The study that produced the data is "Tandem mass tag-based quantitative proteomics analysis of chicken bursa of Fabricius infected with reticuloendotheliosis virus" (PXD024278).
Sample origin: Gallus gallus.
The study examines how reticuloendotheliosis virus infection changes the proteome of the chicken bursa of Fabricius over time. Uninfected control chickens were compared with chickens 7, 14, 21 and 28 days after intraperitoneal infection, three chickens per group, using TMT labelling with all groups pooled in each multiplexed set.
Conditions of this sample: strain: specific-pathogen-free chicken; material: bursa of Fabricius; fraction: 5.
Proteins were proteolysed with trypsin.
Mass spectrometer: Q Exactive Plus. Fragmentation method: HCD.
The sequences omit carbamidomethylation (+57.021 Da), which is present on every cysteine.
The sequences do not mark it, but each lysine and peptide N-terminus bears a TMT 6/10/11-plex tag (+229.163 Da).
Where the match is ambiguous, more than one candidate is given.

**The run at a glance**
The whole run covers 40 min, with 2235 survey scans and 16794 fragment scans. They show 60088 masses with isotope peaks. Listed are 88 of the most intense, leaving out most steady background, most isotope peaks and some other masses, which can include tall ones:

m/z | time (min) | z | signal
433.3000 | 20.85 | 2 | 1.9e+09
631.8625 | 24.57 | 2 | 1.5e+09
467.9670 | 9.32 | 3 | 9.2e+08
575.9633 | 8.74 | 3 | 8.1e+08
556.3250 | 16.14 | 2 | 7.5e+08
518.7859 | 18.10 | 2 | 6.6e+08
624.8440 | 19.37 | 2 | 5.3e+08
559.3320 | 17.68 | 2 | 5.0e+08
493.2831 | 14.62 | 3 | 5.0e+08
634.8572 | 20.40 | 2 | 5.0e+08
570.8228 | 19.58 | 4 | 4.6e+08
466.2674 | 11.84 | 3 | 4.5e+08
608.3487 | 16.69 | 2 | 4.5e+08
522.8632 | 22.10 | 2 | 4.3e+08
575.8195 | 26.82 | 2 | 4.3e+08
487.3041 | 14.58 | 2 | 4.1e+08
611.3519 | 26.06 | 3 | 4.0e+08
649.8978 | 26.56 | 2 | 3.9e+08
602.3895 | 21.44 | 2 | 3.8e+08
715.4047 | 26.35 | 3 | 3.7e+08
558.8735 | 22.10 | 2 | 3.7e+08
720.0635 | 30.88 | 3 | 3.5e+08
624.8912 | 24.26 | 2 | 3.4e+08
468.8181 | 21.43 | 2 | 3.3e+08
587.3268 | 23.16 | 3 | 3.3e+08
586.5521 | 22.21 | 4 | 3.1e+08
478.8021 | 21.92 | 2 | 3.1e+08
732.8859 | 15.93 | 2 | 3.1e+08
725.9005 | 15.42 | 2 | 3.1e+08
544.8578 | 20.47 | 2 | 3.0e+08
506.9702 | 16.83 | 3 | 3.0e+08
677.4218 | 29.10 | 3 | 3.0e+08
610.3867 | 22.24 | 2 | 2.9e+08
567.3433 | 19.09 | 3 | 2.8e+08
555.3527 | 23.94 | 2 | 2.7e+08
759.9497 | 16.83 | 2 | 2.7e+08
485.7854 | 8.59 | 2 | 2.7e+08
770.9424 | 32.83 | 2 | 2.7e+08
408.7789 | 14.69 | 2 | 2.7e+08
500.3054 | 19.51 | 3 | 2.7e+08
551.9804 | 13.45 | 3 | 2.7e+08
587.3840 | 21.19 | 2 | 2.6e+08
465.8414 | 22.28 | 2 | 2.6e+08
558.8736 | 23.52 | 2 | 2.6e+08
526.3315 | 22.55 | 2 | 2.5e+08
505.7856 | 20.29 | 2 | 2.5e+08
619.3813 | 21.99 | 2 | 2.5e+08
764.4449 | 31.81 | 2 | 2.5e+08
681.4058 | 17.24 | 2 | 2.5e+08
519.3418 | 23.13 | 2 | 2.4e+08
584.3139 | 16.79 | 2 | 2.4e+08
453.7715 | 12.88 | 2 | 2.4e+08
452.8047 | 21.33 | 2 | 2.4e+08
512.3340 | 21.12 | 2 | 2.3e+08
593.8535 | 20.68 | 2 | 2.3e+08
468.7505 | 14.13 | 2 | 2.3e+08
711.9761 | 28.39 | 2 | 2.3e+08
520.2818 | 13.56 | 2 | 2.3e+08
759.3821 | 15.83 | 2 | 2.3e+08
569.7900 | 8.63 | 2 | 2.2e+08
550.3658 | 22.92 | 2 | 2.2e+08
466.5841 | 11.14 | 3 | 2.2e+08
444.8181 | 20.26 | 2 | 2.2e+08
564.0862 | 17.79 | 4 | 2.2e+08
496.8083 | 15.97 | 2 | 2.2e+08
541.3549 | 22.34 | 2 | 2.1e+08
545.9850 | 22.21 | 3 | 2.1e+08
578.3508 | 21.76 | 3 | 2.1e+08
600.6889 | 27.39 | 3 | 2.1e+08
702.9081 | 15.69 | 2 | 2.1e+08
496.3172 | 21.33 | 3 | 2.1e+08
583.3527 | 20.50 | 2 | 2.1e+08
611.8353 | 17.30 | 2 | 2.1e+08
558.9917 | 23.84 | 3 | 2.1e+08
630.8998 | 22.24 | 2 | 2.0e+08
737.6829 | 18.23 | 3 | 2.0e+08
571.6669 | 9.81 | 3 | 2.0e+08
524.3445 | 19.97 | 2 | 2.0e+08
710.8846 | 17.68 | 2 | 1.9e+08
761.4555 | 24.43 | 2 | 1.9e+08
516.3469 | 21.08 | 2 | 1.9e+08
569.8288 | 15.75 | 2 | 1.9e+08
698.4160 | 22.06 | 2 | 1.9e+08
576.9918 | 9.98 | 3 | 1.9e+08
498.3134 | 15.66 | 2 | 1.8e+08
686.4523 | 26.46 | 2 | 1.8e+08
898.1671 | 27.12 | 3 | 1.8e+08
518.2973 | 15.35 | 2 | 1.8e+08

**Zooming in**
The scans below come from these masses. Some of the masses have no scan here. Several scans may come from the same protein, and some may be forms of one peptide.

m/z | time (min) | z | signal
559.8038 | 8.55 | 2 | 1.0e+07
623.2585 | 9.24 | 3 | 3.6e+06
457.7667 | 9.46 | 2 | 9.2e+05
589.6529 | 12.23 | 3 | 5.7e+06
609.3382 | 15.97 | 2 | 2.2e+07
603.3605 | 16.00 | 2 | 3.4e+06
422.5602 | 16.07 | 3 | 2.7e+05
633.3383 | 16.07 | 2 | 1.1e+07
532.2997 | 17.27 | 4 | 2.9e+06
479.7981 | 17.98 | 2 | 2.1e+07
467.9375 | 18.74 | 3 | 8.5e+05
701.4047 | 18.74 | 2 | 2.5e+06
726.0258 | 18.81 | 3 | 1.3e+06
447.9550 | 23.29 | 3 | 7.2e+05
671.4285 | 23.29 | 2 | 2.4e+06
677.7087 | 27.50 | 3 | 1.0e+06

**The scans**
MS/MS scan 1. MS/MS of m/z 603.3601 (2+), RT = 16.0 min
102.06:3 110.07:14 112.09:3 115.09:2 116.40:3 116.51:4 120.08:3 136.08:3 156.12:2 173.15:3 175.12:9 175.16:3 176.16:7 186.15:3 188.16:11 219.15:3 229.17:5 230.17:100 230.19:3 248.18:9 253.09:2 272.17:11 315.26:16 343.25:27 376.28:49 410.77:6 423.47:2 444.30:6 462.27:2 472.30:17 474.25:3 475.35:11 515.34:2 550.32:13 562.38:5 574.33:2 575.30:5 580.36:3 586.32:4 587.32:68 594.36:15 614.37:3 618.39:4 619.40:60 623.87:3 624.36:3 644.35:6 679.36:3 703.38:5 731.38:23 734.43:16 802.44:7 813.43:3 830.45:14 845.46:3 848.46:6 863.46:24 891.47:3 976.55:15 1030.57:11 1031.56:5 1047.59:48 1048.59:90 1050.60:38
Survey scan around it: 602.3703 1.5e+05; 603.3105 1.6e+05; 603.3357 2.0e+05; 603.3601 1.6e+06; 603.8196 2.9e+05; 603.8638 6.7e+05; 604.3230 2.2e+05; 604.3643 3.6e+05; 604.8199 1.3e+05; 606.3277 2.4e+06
Matched peaks: 376.28 is y1+ | 475.35 is y2+ | 562.38 is y3+ | 619.40 is y4+ | 734.43 is y5+ | 863.46 is y6+ | 343.25 is b1+ | 472.30 is b2+ | 587.32 is b3+ | 644.35 is b4+ | 731.38 is b5+ | 830.45 is b6+ | 845.46 is y6-H2O+ | 315.26 is a1+ | 444.30 is a2+ | 594.36 is precursor-H2O++ | 102.06 is imm E | 230.17 is tag ion
Sequence: LEDGSVK (very high)

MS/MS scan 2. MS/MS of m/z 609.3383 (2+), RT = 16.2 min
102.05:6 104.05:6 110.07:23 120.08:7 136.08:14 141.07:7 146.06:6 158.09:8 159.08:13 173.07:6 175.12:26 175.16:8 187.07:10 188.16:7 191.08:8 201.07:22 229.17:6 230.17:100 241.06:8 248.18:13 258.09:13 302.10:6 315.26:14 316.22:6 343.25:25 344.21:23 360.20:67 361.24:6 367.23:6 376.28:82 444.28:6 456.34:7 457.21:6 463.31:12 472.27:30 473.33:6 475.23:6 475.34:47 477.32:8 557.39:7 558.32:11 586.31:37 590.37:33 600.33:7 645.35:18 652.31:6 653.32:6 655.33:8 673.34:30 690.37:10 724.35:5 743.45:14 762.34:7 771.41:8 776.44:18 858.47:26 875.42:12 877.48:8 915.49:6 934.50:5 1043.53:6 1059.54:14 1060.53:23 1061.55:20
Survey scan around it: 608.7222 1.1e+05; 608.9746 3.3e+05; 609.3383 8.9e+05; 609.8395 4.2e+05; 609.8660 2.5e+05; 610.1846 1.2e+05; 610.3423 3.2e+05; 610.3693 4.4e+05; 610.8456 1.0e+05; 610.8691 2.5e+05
Matched peaks: 175.12 is y1+ | 360.20 is y3+ | 475.23 is y4+ | 762.34 is y7+ | 875.42 is y8+ | 343.25 is b1+ | 456.34 is b2+ | 557.39 is b3+ | 743.45 is b5+ | 858.47 is b6+ | 915.49 is b7+ | 158.09 is y1-NH3+ | 457.21 is y4-H2O+ | 315.26 is a1+ | 600.33 is precursor-H2O++ | 302.10 is GED internal | 102.05 is imm E | 230.17 is tag ion
Sequence: LLTGEDGQR (very high)

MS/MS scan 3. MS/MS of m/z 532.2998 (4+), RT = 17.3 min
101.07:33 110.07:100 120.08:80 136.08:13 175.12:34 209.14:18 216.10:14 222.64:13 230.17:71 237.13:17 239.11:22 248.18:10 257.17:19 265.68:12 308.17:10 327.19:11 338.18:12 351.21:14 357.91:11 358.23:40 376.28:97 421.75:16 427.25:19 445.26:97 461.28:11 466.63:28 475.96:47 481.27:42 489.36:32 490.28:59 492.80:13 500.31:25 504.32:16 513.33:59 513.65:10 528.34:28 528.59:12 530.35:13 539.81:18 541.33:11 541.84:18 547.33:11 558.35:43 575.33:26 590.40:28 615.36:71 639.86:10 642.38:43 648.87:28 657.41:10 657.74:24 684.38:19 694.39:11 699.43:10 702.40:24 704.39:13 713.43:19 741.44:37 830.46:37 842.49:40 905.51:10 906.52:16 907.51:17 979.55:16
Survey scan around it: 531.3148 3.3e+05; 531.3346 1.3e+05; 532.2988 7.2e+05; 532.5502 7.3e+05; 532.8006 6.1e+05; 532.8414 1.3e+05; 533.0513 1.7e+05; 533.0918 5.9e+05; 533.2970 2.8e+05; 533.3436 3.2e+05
Matched peaks: 376.28 is y1+ | 513.33 is y2+ | 257.17 is y2++ | 642.38 is y3+ | 741.44 is y4+ | 842.49 is y5+ | 421.75 is y5++ | 979.55 is y6+ | 490.28 is y6++ | 327.19 is y6+++ | 539.81 is y7++ | 575.33 is y8++ | 648.87 is y9++ | 358.23 is b1+ | 445.26 is b2+ | 558.35 is b3+ | 615.36 is b4+ | 702.40 is b5+ | 830.46 is b6+ | 481.27 is y6-H2O++ | 639.86 is y9-H2O++ | 427.25 is b2-H2O+ | 684.38 is b5-H2O+ | 530.35 is a3+ | 216.10 is SQ internal | 237.13 is VH internal | 239.11 is HT internal | 308.17 is AVH internal | 338.18 is VHT internal | 101.07 is imm Q | 110.07 is imm H | 120.08 is imm F | 230.17 is tag ion
Sequence: QSLGSQFAVHTVEHK (very high)

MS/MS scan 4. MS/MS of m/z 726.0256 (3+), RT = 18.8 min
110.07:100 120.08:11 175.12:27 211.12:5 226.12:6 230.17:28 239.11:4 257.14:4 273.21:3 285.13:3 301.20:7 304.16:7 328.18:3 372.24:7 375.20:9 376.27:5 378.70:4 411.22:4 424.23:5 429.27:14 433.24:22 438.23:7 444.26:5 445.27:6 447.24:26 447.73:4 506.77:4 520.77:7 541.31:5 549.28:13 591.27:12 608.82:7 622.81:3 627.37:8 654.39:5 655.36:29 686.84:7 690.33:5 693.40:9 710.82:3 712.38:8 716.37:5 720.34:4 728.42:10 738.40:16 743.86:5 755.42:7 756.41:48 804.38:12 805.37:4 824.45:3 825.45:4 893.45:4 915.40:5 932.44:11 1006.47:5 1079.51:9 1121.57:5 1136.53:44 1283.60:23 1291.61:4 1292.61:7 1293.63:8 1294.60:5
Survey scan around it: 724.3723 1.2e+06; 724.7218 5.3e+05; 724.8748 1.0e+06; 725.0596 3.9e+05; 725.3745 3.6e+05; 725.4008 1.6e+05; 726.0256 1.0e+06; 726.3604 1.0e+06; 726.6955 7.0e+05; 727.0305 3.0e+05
Matched peaks: 175.12 is y1+ | 304.16 is y2+ | 375.20 is y3+ | 591.27 is y5+ | 690.33 is y6+ | 804.38 is y7+ | 932.44 is y8+ | 1079.51 is y9+ | 1136.53 is y10+ | 1283.60 is y11+ | 710.82 is y12++ | 301.20 is b1+ | 372.24 is b2+ | 429.27 is b3+ | 655.36 is b5+ | 756.41 is b6+ | 447.24 is b7++ | 520.77 is b8++ | 549.28 is b9++ | 622.81 is b10++ | 686.84 is b11++ | 743.86 is b12++ | 915.40 is y8-NH3+ | 738.40 is b6-H2O+ | 438.23 is b7-H2O++ | 273.21 is a1+ | 627.37 is a5+ | 728.42 is a6+ | 720.34 is precursor-NH3+++ | 211.12 is TH-CO internal | 226.12 is AGP internal | 239.11 is TH internal | 257.14 is HF-CO internal | 285.13 is HF internal | 110.07 is imm H | 120.08 is imm F | 230.17 is tag ion
Sequence: AAGPETHFGFQNVSEAER (very high)

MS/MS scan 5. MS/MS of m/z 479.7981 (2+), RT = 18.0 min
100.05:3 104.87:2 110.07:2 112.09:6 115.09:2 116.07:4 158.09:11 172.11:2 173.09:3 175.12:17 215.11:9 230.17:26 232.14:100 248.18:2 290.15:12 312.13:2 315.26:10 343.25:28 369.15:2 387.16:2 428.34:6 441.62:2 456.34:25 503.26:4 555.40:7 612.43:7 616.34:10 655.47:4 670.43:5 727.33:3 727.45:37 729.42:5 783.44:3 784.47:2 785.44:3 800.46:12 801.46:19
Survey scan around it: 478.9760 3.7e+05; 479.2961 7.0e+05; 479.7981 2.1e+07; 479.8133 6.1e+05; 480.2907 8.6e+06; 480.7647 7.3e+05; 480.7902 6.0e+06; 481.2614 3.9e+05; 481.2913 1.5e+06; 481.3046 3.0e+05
Matched peaks: 175.12 is y1+ | 232.14 is y2+ | 503.26 is y5+ | 616.34 is y6+ | 343.25 is b1+ | 456.34 is b2+ | 555.40 is b3+ | 612.43 is b4+ | 727.45 is b5+ | 784.47 is b6+ | 158.09 is y1-NH3+ | 215.11 is y2-NH3+ | 387.16 is y4-NH3+ | 315.26 is a1+ | 428.34 is a2+ | 112.09 is imm R-NH3 | 230.17 is tag ion
Sequence: LIVGDGR (very high)

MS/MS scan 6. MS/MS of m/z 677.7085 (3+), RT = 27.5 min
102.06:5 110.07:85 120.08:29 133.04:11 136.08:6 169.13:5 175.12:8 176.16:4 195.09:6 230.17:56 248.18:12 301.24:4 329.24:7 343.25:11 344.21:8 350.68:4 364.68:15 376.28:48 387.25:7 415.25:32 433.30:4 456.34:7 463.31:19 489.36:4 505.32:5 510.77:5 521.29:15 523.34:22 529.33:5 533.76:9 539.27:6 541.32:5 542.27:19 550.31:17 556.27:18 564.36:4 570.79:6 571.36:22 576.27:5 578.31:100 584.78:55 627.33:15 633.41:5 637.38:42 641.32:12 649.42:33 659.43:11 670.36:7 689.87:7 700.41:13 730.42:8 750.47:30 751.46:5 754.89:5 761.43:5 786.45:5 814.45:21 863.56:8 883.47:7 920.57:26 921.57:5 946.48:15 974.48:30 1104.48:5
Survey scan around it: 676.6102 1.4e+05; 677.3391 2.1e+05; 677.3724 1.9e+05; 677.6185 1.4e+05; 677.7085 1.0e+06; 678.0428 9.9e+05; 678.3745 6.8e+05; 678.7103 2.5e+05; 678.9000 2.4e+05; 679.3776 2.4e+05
Matched peaks: 376.28 is y1+ | 523.34 is y2+ | 637.38 is y3+ | 750.47 is y4+ | 863.56 is y5+ | 920.57 is y6+ | 529.33 is y7++ | 343.25 is b1+ | 456.34 is b2+ | 571.36 is b3+ | 700.41 is b4+ | 814.45 is b5+ | 974.48 is b6+ | 556.27 is b7++ | 584.78 is b8++ | 641.32 is b9++ | 754.89 is b11++ | 576.27 is b8-NH3++ | 786.45 is a5+ | 946.48 is a6+ | 195.09 is HG internal | 102.06 is imm E | 110.07 is imm H | 120.08 is imm F | 133.04 is imm C(cam) | 230.17 is tag ion
Sequence: LLDENCHGLINFK (very high)

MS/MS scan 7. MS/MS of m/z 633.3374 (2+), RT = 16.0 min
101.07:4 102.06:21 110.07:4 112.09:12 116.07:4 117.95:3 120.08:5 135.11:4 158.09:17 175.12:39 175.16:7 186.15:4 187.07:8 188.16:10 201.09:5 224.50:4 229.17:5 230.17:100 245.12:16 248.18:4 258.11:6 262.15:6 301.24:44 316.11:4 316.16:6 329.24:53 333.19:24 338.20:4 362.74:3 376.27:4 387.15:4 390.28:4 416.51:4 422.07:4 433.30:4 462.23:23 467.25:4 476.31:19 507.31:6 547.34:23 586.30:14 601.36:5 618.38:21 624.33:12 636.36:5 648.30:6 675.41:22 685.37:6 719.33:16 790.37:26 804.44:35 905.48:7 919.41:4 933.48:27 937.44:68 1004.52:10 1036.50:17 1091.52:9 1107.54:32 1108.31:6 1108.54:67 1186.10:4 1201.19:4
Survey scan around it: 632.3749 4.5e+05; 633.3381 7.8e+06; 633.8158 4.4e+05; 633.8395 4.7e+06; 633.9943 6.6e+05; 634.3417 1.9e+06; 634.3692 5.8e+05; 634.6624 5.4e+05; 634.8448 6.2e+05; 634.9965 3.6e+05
Matched peaks: 175.12 is y1+ | 262.15 is y2+ | 333.19 is y3+ | 462.23 is y4+ | 648.30 is y6+ | 719.33 is y7+ | 790.37 is y8+ | 937.44 is y9+ | 329.24 is b1+ | 476.31 is b2+ | 547.34 is b3+ | 618.38 is b4+ | 675.41 is b5+ | 804.44 is b6+ | 933.48 is b7+ | 1004.52 is b8+ | 158.09 is y1-NH3+ | 245.12 is y2-NH3+ | 316.16 is y3-NH3+ | 301.24 is a1+ | 905.48 is a7+ | 624.33 is precursor-H2O++ | 187.07 is GE internal | 201.09 is EA internal | 258.11 is AGE internal | 316.11 is GEE internal | 387.15 is AGEE internal | 102.06 is imm E | 112.09 is imm R-NH3 | 120.08 is imm F | 230.17 is tag ion
Sequence: VFAAGEEASR (very high)

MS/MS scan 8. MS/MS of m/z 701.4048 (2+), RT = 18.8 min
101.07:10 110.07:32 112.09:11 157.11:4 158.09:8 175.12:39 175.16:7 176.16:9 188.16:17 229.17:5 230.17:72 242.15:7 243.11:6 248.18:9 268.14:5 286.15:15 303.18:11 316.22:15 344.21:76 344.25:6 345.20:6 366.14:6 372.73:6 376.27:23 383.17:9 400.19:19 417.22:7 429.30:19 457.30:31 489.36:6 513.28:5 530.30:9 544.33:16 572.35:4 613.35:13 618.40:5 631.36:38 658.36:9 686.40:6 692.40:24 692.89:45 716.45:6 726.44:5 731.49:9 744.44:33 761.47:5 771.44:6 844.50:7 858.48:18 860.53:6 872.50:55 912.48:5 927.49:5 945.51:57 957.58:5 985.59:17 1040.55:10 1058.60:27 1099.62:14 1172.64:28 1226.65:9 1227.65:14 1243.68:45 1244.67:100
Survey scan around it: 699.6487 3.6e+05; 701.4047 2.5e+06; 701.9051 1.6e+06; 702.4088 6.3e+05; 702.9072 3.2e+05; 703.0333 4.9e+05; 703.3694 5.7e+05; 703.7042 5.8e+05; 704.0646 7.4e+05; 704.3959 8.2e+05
Matched peaks: 175.12 is y1+ | 303.18 is y2+ | 417.22 is y3+ | 530.30 is y4+ | 658.36 is y5+ | 771.44 is y6+ | 858.48 is y7+ | 945.51 is y8+ | 1058.60 is y9+ | 344.21 is b1+ | 457.30 is b2+ | 544.33 is b3+ | 631.36 is b4+ | 744.44 is b5+ | 872.50 is b6+ | 985.59 is b7+ | 1099.62 is b8+ | 157.11 is y1-H2O+ | 158.09 is y1-NH3+ | 286.15 is y2-NH3+ | 400.19 is y3-NH3+ | 513.28 is y4-NH3+ | 927.49 is y8-H2O+ | 613.35 is b4-H2O+ | 726.44 is b5-H2O+ | 316.22 is a1+ | 429.30 is a2+ | 716.45 is a5+ | 844.50 is a6+ | 692.40 is precursor-H2O++ | 692.89 is precursor-NH3++ | 242.15 is LQ internal | 243.11 is NQ internal | 101.07 is imm Q | 112.09 is imm R-NH3 | 230.17 is tag ion
Sequence: NISSLQLNQR (very high)

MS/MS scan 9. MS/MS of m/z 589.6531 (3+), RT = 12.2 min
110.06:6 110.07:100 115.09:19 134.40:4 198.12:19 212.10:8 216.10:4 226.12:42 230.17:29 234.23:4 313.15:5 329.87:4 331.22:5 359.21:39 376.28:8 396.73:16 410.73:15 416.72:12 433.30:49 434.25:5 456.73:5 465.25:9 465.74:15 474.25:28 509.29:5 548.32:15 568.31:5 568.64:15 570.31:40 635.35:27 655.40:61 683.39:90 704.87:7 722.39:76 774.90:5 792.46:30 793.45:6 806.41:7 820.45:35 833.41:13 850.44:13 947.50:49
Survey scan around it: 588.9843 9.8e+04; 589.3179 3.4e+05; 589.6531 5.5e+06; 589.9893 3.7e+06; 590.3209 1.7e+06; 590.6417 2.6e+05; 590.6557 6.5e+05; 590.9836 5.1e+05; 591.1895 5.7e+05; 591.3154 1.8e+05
Matched peaks: 376.28 is y1+ | 433.30 is y2+ | 548.32 is y3+ | 635.35 is y4+ | 722.39 is y5+ | 850.44 is y6+ | 947.50 is y7+ | 474.25 is y7++ | 704.87 is y11++ | 359.21 is b1+ | 570.31 is b3+ | 683.39 is b4+ | 820.45 is b5+ | 410.73 is b5++ | 833.41 is y6-NH3+ | 416.72 is y6-H2O++ | 465.25 is y7-H2O++ | 465.74 is y7-NH3++ | 331.22 is a1+ | 655.40 is a4+ | 198.12 is PQ-CO internal | 212.10 is PN internal | 216.10 is QS internal | 226.12 is PQ internal | 110.07 is imm H | 230.17 is tag ion
Sequence: EPNLHPQSSDGK (very high)

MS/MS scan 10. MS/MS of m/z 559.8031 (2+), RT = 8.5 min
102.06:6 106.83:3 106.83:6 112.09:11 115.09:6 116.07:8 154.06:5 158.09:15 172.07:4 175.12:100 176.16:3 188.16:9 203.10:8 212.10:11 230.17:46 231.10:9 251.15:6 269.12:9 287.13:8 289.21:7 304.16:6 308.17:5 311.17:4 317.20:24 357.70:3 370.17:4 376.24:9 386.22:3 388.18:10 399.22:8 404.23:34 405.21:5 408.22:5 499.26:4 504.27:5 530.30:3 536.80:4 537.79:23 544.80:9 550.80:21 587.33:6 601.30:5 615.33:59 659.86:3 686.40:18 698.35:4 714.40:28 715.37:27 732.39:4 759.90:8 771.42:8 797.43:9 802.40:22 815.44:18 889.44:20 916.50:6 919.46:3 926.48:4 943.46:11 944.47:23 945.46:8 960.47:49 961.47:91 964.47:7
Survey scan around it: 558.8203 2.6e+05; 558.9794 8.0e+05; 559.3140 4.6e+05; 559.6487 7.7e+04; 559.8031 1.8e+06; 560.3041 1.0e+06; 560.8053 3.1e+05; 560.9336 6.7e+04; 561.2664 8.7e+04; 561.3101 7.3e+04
Matched peaks: 175.12 is y1+ | 304.16 is y2+ | 405.21 is y3+ | 504.27 is y4+ | 715.37 is y6+ | 802.40 is y7+ | 317.20 is b1+ | 404.23 is b2+ | 615.33 is b4+ | 714.40 is b5+ | 815.44 is b6+ | 944.47 is b7+ | 158.09 is y1-NH3+ | 287.13 is y2-NH3+ | 388.18 is y3-NH3+ | 601.30 is y5-NH3+ | 698.35 is y6-NH3+ | 386.22 is b2-H2O+ | 797.43 is b6-H2O+ | 926.48 is b7-H2O+ | 289.21 is a1+ | 376.24 is a2+ | 587.33 is a4+ | 686.40 is a5+ | 916.50 is a7+ | 550.80 is precursor-H2O++ | 203.10 is TE-CO internal | 212.10 is PN internal | 231.10 is TE internal | 311.17 is PNV internal | 102.06 is imm E | 112.09 is imm R-NH3 | 230.17 is tag ion
Sequence: SSPNVTER (very high)

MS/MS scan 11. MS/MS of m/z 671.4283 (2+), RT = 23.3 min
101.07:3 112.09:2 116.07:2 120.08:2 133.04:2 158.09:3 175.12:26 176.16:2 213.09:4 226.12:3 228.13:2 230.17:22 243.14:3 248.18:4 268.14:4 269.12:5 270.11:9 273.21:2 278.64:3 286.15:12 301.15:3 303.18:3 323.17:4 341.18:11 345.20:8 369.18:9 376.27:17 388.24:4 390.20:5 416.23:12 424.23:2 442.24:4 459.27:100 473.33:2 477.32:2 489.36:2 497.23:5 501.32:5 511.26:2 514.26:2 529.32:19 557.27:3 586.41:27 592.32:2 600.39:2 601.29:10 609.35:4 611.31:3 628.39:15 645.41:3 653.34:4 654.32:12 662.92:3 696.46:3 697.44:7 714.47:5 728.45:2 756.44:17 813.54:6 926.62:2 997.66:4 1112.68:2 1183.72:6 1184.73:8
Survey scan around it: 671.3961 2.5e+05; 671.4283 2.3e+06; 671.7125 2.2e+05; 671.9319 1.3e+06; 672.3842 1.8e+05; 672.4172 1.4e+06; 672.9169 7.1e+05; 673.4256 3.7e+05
Matched peaks: 376.27 is y1+ | 489.36 is y2+ | 586.41 is y3+ | 714.47 is y4+ | 813.54 is y5+ | 926.62 is y6+ | 997.66 is y7+ | 345.20 is b1+ | 416.23 is b2+ | 529.32 is b3+ | 628.39 is b4+ | 756.44 is b5+ | 696.46 is y4-H2O+ | 697.44 is y4-NH3+ | 388.24 is a2+ | 501.32 is a3+ | 600.39 is a4+ | 728.45 is a5+ | 662.92 is precursor-NH3++ | 101.07 is imm Q | 230.17 is tag ion
Sequence: DALVQPLK (very high)

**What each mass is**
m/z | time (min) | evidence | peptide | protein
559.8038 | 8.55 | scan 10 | SSPNVTER | RFC1
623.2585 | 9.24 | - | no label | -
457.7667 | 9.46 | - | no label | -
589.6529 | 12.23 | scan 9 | EPNLHPQSSDGK | RFC1
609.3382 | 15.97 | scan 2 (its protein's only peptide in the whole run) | LLTGEDGQR | POLD2 (rests on one peptide)
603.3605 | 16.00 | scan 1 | LEDGSVK | PCMT1
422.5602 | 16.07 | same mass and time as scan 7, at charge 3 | VFAAGEEASR | RFC1
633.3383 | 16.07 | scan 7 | VFAAGEEASR | RFC1
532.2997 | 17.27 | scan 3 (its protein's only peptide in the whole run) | QSLGSQFAVHTVEHK | VWFD domain-containing protein (A0A8V0X401) (rests on one peptide)
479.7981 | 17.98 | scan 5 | LIVGDGR | PCMT1
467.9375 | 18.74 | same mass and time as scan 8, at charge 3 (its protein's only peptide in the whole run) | NISSLQLNQR | NOL8 (rests on one peptide)
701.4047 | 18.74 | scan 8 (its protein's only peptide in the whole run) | NISSLQLNQR | NOL8 (rests on one peptide)
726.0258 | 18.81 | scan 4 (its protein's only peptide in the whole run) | AAGPETHFGFQNVSEAER | COQ5 (rests on one peptide)
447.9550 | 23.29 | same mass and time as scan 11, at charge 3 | DALVQPLK | RFC1
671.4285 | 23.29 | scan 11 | DALVQPLK | RFC1
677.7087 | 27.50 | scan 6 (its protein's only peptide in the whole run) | LLDENCHGLINFK | TBC1D8B (rests on one peptide)

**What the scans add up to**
- Scans 1 and 5: 2 peptides of Protein-L-isoaspartate(D-aspartate) O-methyltransferase (PCMT1, Q5F3N1). These scans cover residues 138-144 and 198-204 of its 228 residues.
- Scans 7, 9, 10 and 11: 4 peptides of Replication factor C subunit 1 (RFC1, A0A8V0YSN6). These scans cover residues 264-271, 298-309, 861-870 and 1010-1017 of its 1158 residues.